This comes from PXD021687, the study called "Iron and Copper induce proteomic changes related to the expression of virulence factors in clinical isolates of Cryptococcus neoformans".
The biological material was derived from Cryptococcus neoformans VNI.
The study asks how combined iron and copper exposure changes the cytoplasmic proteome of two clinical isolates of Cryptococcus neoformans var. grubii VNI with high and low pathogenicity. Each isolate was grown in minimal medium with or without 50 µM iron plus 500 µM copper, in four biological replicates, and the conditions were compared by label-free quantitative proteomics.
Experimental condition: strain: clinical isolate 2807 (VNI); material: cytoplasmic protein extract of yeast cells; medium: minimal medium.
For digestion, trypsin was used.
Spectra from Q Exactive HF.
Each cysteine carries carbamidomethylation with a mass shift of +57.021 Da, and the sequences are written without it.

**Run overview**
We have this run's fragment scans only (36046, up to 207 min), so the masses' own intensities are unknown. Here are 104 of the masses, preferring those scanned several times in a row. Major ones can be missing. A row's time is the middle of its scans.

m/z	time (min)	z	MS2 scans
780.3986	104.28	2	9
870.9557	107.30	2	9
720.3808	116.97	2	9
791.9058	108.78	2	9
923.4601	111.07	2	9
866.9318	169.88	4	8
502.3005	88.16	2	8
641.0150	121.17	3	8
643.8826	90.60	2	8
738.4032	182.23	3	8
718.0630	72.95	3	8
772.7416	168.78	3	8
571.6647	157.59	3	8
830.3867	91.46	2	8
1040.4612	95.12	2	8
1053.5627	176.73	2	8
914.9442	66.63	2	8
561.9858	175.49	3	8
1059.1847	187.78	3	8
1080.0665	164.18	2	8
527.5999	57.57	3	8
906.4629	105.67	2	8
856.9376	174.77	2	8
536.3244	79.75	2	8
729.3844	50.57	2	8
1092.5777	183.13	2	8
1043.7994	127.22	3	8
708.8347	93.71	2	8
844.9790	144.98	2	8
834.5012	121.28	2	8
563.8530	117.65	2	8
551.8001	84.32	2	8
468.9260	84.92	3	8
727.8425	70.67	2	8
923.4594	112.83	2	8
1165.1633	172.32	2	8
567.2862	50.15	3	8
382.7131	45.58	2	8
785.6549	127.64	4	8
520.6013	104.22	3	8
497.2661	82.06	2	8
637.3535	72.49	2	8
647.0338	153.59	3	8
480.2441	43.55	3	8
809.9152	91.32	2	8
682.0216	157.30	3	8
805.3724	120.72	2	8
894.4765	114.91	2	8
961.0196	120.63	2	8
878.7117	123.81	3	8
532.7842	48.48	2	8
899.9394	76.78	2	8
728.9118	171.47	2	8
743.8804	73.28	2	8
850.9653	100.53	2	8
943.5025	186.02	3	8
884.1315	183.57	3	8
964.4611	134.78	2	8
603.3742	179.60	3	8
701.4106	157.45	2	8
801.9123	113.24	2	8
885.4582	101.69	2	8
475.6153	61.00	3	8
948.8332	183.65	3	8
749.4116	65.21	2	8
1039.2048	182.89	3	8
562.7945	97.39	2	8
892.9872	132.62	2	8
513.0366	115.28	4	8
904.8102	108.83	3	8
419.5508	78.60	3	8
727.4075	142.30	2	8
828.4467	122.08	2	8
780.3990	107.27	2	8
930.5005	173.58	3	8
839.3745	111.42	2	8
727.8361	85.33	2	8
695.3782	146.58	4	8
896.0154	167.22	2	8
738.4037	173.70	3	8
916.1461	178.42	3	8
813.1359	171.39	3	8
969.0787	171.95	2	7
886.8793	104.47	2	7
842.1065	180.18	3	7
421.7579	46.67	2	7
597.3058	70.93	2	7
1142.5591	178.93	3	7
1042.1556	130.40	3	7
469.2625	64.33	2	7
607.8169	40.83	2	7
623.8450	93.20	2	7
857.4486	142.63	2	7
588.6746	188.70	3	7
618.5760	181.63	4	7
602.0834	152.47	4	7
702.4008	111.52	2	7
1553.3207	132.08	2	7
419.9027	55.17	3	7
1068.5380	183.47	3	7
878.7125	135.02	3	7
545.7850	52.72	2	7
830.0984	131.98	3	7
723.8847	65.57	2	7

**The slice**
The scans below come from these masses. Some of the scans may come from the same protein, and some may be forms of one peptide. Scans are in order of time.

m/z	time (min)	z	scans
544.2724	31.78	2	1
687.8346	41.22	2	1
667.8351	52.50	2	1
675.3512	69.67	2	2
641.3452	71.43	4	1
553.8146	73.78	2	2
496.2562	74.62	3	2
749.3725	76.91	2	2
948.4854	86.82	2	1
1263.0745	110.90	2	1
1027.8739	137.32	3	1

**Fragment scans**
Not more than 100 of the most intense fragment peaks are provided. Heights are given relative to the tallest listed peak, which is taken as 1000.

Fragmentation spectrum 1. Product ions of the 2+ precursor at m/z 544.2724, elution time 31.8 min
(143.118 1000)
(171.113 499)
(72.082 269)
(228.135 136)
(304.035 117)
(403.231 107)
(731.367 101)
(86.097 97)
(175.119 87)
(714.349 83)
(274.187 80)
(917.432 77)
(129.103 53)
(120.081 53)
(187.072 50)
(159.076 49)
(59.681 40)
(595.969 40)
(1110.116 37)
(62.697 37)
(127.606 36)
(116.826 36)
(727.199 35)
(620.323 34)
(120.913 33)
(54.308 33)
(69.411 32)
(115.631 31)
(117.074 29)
Best hit: AVGEDNVEVR
Reliability: 99%
Annotated peaks: 175.12 is y1 | 274.19 is y2 | 403.23 is y3 | 731.37 is y6 | 917.43 is y8 | 171.11 is b2 | 228.14 is b3 | 714.35 is y6-NH3 | 143.12 is a2 | 159.08 is internal GE-CO | 187.07 is internal GE | 72.08 is immonium V

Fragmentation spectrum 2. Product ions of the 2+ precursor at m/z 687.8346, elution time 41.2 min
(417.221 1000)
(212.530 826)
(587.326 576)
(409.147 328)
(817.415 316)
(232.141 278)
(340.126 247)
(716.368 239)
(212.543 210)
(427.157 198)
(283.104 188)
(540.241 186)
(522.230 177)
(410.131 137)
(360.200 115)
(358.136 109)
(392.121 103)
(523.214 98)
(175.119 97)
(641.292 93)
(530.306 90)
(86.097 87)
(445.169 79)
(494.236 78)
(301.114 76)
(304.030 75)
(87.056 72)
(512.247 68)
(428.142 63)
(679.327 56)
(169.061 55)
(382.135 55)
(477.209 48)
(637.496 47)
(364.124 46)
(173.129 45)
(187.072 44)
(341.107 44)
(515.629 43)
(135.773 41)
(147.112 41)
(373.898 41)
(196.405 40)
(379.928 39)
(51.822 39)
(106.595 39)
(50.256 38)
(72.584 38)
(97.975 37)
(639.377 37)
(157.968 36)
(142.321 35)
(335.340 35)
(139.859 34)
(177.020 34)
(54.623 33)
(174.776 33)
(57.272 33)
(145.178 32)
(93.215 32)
Best hit: EGNGSITEGIGQGR
Reliability: 99%
Annotated peaks: 175.12 is y1 | 232.14 is y2 | 360.20 is y3 | 417.22 is y4 | 530.31 is y5 | 587.33 is y6 | 716.37 is y7 | 817.42 is y8 | 187.07 is b2 | 301.11 is b3 | 358.14 is b4 | 445.17 is b5 | 169.06 is b2-H2O | 283.10 is b3-H2O | 340.13 is b4-H2O | 341.11 is b4-NH3 | 427.16 is b5-H2O | 428.14 is b5-NH3 | 540.24 is b6-H2O | 641.29 is b7-H2O | 679.33 is parent-NH3(2+) | 86.10 is immonium L/I | 87.06 is immonium N

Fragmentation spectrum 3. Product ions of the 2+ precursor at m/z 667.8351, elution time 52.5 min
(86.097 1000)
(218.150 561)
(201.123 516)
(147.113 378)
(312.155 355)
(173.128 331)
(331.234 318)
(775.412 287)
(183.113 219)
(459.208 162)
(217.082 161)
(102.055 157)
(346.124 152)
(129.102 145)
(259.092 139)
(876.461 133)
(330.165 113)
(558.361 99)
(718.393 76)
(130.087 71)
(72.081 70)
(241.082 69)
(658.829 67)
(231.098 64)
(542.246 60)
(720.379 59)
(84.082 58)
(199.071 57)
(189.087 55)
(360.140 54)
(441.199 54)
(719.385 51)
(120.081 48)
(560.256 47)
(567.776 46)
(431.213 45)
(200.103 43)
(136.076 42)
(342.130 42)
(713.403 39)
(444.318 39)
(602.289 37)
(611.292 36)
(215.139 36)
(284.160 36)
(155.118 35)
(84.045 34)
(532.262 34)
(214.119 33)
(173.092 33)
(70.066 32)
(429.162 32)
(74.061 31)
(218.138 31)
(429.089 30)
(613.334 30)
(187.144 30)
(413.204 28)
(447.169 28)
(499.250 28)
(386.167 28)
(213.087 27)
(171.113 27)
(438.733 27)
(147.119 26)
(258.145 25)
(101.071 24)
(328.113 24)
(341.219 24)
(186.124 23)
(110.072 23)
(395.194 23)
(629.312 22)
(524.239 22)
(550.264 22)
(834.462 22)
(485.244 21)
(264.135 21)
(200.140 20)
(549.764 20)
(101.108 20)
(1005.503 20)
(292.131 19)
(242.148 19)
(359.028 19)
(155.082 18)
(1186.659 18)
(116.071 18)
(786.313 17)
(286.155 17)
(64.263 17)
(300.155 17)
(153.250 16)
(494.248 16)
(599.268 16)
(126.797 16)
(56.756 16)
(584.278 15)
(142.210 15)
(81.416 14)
Best hit: LSEETGCNILAK
Reliability: 99%
Annotated peaks: 147.11 is y1 | 218.15 is y2 | 331.23 is y3 | 444.32 is y4 | 558.36 is y5 | 718.39 is y6 | 775.41 is y7 | 876.46 is y8 | 438.73 is y8(2+) | 1005.50 is y9 | 567.78 is y10(2+) | 611.29 is y11(2+) | 201.12 is b2 | 330.17 is b3 | 459.21 is b4 | 560.26 is b5 | 129.10 is y1-H2O | 130.09 is y1-NH3 | 200.14 is y2-H2O | 494.25 is y9-H2O(2+) | 602.29 is y11-H2O(2+) | 183.11 is b2-H2O | 312.16 is b3-H2O | 441.20 is b4-H2O | 542.25 is b5-H2O | 599.27 is b6-H2O | 173.13 is a2 | 431.21 is a4 | 532.26 is a5 | 658.83 is parent-H2O(2+) | 189.09 is internal SE-CO | 199.07 is internal SE-H2O | 213.09 is internal ET-H2O | 217.08 is internal SE | 231.10 is internal ET | 241.08 is internal EE-H2O | 259.09 is internal EE | 328.11 is internal SEE-H2O | 341.22 is internal NIL | 342.13 is internal EET-H2O | 346.12 is internal SEE | 360.14 is internal EET | 447.17 is internal SEET | 74.06 is immonium T | 84.05 is immonium E-H2O | 84.08 is immonium K-NH3 | 86.10 is immonium L/I | 101.11 is immonium K | 102.06 is immonium E

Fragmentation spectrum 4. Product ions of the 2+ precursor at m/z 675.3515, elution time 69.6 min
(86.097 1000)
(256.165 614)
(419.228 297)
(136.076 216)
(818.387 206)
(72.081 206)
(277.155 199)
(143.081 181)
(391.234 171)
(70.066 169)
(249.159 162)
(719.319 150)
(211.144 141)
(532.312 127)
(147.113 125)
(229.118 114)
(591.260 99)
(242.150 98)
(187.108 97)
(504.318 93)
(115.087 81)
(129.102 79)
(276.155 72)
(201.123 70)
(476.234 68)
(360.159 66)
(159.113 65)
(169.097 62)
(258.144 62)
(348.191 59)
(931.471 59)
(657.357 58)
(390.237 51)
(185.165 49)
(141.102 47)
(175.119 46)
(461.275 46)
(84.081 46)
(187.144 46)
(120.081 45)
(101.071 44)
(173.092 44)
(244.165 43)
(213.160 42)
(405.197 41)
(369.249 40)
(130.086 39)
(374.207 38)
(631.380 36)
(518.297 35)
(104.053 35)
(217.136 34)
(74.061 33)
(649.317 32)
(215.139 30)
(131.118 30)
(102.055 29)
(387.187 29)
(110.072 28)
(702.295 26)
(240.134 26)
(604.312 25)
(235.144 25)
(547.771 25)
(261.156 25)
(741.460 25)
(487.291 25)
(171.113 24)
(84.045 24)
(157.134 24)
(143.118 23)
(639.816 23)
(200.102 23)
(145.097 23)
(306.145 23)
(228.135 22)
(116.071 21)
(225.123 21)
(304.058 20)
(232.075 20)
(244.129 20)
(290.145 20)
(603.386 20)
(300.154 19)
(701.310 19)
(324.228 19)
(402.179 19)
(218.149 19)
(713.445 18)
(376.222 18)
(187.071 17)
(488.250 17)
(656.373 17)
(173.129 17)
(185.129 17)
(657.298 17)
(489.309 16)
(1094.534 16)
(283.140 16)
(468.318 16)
Best hit: AALYLVQDAEEK
Reliability: 99%
Annotated peaks: 147.11 is y1 | 276.16 is y2 | 405.20 is y3 | 476.23 is y4 | 591.26 is y5 | 719.32 is y6 | 818.39 is y7 | 931.47 is y8 | 1094.53 is y9 | 547.77 is y9(2+) | 604.31 is y10(2+) | 143.08 is b2 | 256.17 is b3 | 419.23 is b4 | 532.31 is b5 | 631.38 is b6 | 129.10 is y1-H2O | 130.09 is y1-NH3 | 258.14 is y2-H2O | 387.19 is y3-H2O | 701.31 is y6-H2O | 702.30 is y6-NH3 | 115.09 is a2 | 391.23 is a4 | 504.32 is a5 | 603.39 is a6 | 157.13 is internal AL-CO | 185.13 is internal AL | 185.17 is internal LV-CO | 187.07 is internal DA | 213.16 is internal LV | 228.14 is internal VQ | 249.16 is internal LY-CO | 277.16 is internal LY | 348.19 is internal ALY | 376.22 is internal YLV | 390.24 is internal LYL | 461.28 is internal ALYL | 489.31 is internal LYLV | 72.08 is immonium V | 84.05 is immonium E-H2O | 84.08 is immonium K-NH3 | 86.10 is immonium L/I | 101.07 is immonium Q | 102.06 is immonium E | 136.08 is immonium Y

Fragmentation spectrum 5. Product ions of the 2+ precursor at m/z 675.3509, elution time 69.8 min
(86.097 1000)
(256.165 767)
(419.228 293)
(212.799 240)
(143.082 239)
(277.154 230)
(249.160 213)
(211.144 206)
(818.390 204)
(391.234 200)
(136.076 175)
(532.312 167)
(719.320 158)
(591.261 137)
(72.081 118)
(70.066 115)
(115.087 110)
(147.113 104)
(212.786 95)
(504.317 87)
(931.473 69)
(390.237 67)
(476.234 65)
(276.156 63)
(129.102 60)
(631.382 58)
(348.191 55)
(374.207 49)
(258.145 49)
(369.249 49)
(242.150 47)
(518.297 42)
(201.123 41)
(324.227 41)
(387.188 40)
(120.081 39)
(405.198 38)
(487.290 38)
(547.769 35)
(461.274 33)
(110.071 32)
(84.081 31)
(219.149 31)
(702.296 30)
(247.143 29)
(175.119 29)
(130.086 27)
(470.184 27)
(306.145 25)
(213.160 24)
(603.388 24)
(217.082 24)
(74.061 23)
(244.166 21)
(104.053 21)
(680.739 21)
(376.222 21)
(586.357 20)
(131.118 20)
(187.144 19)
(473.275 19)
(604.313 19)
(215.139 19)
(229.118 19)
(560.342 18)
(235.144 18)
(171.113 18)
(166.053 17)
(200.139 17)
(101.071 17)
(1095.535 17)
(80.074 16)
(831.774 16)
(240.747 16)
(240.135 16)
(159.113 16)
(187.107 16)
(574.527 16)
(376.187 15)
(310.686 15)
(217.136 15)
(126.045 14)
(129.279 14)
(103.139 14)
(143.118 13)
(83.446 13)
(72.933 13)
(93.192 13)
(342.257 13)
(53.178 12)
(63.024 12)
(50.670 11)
Same precursor as scan 4 and at about the same time. The peaks in common include scan 4's y3, y4, y5, y6, y7, y8, y9(2+) and y10(2+).
Best hit: AALYLVQDAEEK
Reliability: 99%
Annotated peaks: 147.11 is y1 | 276.16 is y2 | 405.20 is y3 | 476.23 is y4 | 591.26 is y5 | 719.32 is y6 | 818.39 is y7 | 931.47 is y8 | 547.77 is y9(2+) | 604.31 is y10(2+) | 143.08 is b2 | 256.17 is b3 | 419.23 is b4 | 532.31 is b5 | 631.38 is b6 | 129.10 is y1-H2O | 130.09 is y1-NH3 | 258.15 is y2-H2O | 387.19 is y3-H2O | 702.30 is y6-NH3 | 115.09 is a2 | 391.23 is a4 | 504.32 is a5 | 603.39 is a6 | 213.16 is internal LV | 249.16 is internal LY-CO | 277.15 is internal LY | 348.19 is internal ALY | 376.22 is internal YLV | 390.24 is internal LYL | 461.27 is internal ALYL | 72.08 is immonium V | 84.08 is immonium K-NH3 | 86.10 is immonium L/I | 101.07 is immonium Q | 136.08 is immonium Y

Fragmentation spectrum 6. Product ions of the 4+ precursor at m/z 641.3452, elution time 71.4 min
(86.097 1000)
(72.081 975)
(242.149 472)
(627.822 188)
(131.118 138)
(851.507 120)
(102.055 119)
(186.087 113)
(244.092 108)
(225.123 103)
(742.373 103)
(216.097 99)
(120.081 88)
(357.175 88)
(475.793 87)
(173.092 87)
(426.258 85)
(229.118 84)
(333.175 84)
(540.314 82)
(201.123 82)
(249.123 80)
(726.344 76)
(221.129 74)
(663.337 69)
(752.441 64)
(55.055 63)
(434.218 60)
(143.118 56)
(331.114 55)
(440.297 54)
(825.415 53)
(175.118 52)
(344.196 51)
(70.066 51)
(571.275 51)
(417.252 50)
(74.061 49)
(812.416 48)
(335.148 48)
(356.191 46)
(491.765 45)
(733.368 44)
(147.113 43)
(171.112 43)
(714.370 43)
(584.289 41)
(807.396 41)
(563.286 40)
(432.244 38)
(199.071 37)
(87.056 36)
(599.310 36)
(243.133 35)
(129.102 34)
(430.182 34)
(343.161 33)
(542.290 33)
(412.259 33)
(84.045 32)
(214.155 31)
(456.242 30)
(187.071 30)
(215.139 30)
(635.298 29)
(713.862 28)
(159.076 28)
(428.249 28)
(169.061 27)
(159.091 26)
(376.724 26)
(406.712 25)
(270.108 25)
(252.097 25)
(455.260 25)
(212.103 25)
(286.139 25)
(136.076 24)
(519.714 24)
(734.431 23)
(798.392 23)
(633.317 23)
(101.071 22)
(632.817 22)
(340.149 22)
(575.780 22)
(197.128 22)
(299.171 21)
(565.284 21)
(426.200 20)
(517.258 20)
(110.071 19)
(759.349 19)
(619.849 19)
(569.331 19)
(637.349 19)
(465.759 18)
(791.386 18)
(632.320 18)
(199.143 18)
Best hit: GLIRPGGTVVEGTAGNTGIGLAHVCR
Reliability: 99%
Annotated peaks: 175.12 is y1 | 335.15 is y2 | 434.22 is y3 | 571.28 is y4 | 286.14 is y4(2+) | 812.42 is y7 | 406.71 is y7(2+) | 491.77 is y9(2+) | 542.29 is y10(2+) | 599.31 is y11(2+) | 627.82 is y12(2+) | 663.34 is y13(2+) | 713.86 is y14(2+) | 742.37 is y15(2+) | 171.11 is b2 | 440.30 is b4 | 752.44 is b8 | 376.72 is b8(2+) | 851.51 is b9 | 426.26 is b9(2+) | 475.79 is b10(2+) | 540.31 is b11(2+) | 733.37 is y15-H2O(2+) | 734.43 is b8-H2O | 417.25 is b9-H2O(2+) | 143.12 is a2 | 159.08 is internal GT | 169.06 is internal EG-H2O | 173.09 is internal TA | 187.07 is internal EG | 199.14 is internal VV | 201.12 is internal TV | 212.10 is internal PGG | 216.10 is internal NT | 229.12 is internal VE | 70.07 is immonium P | 72.08 is immonium V | 74.06 is immonium T | 84.05 is immonium E-H2O | 86.10 is immonium L/I | 87.06 is immonium N | 102.06 is immonium E | 110.07 is immonium H
Further peaks fit a co-eluting peptide: IQNVVYMVGEK/2 at m/z 640.34, with 147.11 is y1 | 242.15 is b2 | 333.18 is y3 | 356.19 is b3 | 432.24 is y4 | 455.26 is b4 | 563.29 is y5 | 726.34 is y6 | 825.42 is y7

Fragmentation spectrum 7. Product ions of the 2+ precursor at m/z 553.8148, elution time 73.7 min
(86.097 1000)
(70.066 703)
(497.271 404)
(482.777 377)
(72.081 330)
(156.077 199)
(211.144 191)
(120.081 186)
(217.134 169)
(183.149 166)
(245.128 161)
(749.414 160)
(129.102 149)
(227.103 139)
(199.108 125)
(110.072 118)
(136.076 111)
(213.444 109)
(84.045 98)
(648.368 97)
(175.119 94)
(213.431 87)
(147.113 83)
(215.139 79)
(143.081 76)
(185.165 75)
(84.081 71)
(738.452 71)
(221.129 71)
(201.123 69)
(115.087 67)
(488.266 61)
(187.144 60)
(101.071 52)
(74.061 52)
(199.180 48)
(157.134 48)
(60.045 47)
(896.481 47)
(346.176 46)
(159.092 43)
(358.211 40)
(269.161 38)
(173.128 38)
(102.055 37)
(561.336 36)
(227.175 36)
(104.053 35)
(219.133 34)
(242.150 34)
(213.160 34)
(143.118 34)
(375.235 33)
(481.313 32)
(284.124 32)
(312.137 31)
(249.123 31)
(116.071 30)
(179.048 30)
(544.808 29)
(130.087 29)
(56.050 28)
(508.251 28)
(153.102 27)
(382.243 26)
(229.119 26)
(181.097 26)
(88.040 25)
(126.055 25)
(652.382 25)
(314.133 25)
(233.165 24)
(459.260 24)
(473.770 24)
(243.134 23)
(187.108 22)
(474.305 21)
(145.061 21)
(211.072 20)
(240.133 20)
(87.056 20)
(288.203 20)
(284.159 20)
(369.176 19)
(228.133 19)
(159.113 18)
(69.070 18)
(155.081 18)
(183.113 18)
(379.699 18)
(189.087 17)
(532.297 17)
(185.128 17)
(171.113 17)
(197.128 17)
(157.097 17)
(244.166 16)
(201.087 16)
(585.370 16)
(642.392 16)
Best hit: IPFTSSVSLR
Reliability: 99%
Annotated peaks: 175.12 is y1 | 288.20 is y2 | 375.24 is y3 | 474.31 is y4 | 561.34 is y5 | 648.37 is y6 | 749.41 is y7 | 896.48 is y8 | 497.27 is y9(2+) | 211.14 is b2 | 358.21 is b3 | 459.26 is b4 | 488.27 is y9-H2O(2+) | 183.15 is a2 | 544.81 is parent-H2O(2+) | 159.11 is internal SV-CO | 173.13 is internal SL-CO | 183.11 is internal SL-H2O | 187.11 is internal SV | 189.09 is internal TS | 201.12 is internal SL | 217.13 is internal PF-CO | 221.13 is internal FT-CO | 245.13 is internal PF | 249.12 is internal FT | 346.18 is internal PFT | 60.05 is immonium S | 70.07 is immonium P | 72.08 is immonium V | 74.06 is immonium T | 86.10 is immonium L/I | 120.08 is immonium F

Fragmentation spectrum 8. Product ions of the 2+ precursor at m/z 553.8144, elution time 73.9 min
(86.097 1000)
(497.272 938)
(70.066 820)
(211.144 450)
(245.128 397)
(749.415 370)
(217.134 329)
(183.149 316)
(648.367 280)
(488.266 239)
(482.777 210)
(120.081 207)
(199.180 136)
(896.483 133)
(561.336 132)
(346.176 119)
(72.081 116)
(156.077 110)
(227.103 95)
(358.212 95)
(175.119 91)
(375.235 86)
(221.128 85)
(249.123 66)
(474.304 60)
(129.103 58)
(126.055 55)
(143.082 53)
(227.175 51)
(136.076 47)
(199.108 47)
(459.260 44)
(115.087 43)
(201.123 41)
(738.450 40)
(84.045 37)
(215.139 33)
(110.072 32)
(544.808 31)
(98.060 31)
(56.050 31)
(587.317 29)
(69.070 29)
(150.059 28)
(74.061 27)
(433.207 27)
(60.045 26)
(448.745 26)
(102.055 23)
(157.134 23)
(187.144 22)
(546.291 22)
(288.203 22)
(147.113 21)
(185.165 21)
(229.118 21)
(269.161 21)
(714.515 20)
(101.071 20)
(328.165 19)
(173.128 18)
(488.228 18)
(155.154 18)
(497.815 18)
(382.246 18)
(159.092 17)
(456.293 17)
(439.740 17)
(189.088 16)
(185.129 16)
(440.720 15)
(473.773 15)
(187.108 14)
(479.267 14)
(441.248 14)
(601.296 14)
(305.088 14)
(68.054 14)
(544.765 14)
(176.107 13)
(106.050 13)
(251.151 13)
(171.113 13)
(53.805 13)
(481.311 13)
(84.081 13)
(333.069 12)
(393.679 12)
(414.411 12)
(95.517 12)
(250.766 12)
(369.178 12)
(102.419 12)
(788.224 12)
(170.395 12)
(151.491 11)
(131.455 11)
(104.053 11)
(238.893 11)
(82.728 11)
Same precursor as scan 7 and at about the same time. Shared peaks include that scan's y2, y3, y4, y5, y6, y7, y8 and y9(2+).
Best hit: IPFTSSVSLR
Reliability: 99%
Annotated peaks: 175.12 is y1 | 288.20 is y2 | 375.24 is y3 | 474.30 is y4 | 561.34 is y5 | 648.37 is y6 | 749.42 is y7 | 896.48 is y8 | 448.75 is y8(2+) | 497.27 is y9(2+) | 211.14 is b2 | 358.21 is b3 | 459.26 is b4 | 546.29 is b5 | 456.29 is y4-H2O | 439.74 is y8-H2O(2+) | 488.27 is y9-H2O(2+) | 441.25 is b4-H2O | 183.15 is a2 | 544.81 is parent-H2O(2+) | 173.13 is internal SL-CO | 187.11 is internal SV | 189.09 is internal TS | 201.12 is internal SL | 217.13 is internal PF-CO | 221.13 is internal FT-CO | 245.13 is internal PF | 249.12 is internal FT | 328.17 is internal PFT-H2O | 346.18 is internal PFT | 433.21 is internal PFTS | 60.05 is immonium S | 70.07 is immonium P | 72.08 is immonium V | 74.06 is immonium T | 86.10 is immonium L/I | 120.08 is immonium F

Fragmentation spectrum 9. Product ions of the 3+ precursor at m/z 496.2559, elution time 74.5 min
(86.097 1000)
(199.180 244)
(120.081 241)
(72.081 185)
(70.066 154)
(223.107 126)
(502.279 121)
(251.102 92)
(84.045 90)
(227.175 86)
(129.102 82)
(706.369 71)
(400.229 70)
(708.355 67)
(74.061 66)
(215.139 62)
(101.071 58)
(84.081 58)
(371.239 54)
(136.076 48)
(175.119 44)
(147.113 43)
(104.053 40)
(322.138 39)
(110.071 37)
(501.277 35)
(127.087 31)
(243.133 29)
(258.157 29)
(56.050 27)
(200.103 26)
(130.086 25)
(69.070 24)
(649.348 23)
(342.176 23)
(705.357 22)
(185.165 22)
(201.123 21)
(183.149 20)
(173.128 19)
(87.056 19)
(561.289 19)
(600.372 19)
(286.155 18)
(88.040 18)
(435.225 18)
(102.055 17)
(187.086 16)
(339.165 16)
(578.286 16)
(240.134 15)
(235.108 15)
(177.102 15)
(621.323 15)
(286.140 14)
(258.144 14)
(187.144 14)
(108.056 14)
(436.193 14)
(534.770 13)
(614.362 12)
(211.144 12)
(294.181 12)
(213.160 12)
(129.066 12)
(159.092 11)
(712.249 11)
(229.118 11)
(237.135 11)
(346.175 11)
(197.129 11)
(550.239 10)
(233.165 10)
Best hit: no reliable match

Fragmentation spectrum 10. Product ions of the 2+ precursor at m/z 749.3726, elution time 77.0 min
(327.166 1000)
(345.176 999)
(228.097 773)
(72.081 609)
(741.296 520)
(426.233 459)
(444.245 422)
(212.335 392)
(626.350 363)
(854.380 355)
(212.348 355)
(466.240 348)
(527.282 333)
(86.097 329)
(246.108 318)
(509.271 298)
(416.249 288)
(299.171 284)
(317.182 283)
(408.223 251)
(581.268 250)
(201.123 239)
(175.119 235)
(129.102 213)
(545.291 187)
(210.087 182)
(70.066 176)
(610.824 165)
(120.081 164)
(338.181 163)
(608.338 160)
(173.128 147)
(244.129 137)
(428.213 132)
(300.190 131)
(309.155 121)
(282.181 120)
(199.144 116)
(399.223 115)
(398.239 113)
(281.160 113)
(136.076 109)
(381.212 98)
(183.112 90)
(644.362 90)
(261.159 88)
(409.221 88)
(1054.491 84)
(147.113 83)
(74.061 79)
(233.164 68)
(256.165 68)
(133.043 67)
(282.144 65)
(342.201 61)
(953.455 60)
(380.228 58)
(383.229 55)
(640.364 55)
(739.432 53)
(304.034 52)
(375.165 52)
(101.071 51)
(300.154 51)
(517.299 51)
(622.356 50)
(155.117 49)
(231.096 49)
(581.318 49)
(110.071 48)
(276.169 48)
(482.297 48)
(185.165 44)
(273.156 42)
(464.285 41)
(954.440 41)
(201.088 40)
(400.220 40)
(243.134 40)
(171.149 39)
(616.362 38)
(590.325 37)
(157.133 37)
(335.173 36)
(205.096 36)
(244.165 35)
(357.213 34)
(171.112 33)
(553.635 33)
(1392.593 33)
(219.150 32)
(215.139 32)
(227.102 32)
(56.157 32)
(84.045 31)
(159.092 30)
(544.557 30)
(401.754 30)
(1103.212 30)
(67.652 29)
Best hit: GSTVVTVLCDGAYR
Reliability: 99%
Annotated peaks: 175.12 is y1 | 338.18 is y2 | 409.22 is y3 | 466.24 is y4 | 581.27 is y5 | 741.30 is y6 | 854.38 is y7 | 953.46 is y8 | 1054.49 is y9 | 246.11 is b3 | 345.18 is b4 | 444.25 is b5 | 545.29 is b6 | 644.36 is b7 | 228.10 is b3-H2O | 327.17 is b4-H2O | 426.23 is b5-H2O | 527.28 is b6-H2O | 626.35 is b7-H2O | 739.43 is b8-H2O | 317.18 is a4 | 416.25 is a5 | 517.30 is a6 | 616.36 is a7 | 171.15 is internal VV-CO | 173.13 is internal TV-CO | 183.11 is internal TV-H2O | 199.14 is internal VV | 201.12 is internal TV | 282.18 is internal TVV-H2O | 300.19 is internal TVV | 72.08 is immonium V | 74.06 is immonium T | 86.10 is immonium L/I | 133.04 is immonium C(cam) | 136.08 is immonium Y

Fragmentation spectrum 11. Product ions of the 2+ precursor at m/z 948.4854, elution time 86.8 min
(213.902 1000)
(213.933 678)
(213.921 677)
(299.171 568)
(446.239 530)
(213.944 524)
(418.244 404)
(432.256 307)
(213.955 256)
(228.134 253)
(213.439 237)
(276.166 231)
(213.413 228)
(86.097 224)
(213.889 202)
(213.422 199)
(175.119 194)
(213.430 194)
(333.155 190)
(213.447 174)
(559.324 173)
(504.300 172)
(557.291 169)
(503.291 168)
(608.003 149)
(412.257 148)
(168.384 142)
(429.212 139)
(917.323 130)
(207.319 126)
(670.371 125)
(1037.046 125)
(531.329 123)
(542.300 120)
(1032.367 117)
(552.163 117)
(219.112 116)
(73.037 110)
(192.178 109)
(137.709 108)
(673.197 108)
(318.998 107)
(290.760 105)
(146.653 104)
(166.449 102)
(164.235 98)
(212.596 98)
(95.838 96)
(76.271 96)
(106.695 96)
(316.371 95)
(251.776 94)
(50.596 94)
Best hit: LNAFICSTGTGGTLAGVTR
Reliability: 90%
Annotated peaks: 175.12 is y1 | 276.17 is y2 | 432.26 is y4 | 503.29 is y5 | 228.13 is b2 | 299.17 is b3 | 446.24 is b4 | 559.32 is b5 | 429.21 is b4-NH3 | 542.30 is b5-NH3 | 418.24 is a4 | 531.33 is a5 | 333.16 is internal NAF | 86.10 is immonium L/I

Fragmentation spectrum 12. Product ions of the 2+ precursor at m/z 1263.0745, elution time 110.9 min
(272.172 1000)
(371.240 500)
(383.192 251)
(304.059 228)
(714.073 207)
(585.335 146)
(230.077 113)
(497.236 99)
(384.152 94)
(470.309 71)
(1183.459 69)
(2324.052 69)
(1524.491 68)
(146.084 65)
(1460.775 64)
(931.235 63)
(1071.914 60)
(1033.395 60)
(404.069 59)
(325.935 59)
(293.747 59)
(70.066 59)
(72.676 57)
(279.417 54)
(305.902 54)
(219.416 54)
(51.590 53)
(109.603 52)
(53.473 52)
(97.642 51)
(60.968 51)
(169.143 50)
Best hit: DNPGLDFSDASSSSPTQSFDVVPR
Reliability: 90%
Annotated peaks: 272.17 is y2 | 371.24 is y3 | 470.31 is y4 | 585.34 is y5 | 230.08 is b2 | 384.15 is b4 | 497.24 is b5 | 383.19 is internal PGLD | 70.07 is immonium P

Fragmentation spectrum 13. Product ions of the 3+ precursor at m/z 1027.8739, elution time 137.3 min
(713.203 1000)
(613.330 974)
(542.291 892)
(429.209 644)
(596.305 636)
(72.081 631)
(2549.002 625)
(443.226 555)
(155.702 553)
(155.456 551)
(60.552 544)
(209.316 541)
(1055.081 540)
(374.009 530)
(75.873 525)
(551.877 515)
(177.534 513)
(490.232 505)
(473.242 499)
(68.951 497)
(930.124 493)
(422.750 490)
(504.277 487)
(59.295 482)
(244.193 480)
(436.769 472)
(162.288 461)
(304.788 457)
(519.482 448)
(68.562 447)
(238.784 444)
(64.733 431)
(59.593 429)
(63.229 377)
Best hit: VTNNLAPDLSLLSGAIHVPDSASINMIYR
Reliability: 60%
Competing matches: anything else 40%
Annotated peaks: 429.21 is b4 | 542.29 is b5 | 613.33 is b6 | 596.31 is b6-NH3 | 443.23 is internal TNNL | 72.08 is immonium V

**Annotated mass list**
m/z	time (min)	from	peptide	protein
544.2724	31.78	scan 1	AVGEDNVEVR	Xaa-Pro aminopeptidase (J9VZM3)
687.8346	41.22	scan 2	EGNGSITEGIGQGR	Cysteine synthase 1 (J9VJ90)
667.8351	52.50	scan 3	LSEETGCNILAK	Cysteine synthase 1 (J9VJ90)
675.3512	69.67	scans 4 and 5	AALYLVQDAEEK	Cysteine synthase 1 (J9VJ90)
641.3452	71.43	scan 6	GLIRPGGTVVEGTAGNTGIGLAHVCR	Cysteine synthase 1 (J9VJ90)
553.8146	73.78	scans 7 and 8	IPFTSSVSLR	PITH domain-containing protein (J9VLR2)
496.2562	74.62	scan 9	unknown	-
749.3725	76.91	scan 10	GSTVVTVLCDGAYR	Cysteine synthase 1 (J9VJ90)
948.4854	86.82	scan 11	LNAFICSTGTGGTLAGVTR	Cysteine synthase 1 (J9VJ90)
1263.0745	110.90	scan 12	DNPGLDFSDASSSSPTQSFDVVPR	PITH domain-containing protein (J9VLR2)
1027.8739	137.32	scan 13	VTNNLAPDLSLLSGAIHVPDSASINMIYR (uncertain)	Cysteine synthase 1 (J9VJ90), if the peptide is right

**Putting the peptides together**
- Scans 2, 3, 4, 5, 6, 10 and 11: 6 peptides of Cysteine synthase 1 (CNAG_05028, J9VJ90). These scans cover residues 52-63, 77-114, 203-221, 255-268 and 327-340 of its 371 residues. Scan 13 may belong here too.
- Scans 7, 8 and 12: 2 peptides of PITH domain-containing protein (CNAG_02442, J9VLR2). These scans cover residues 84-93 and 114-137 of its 220 residues.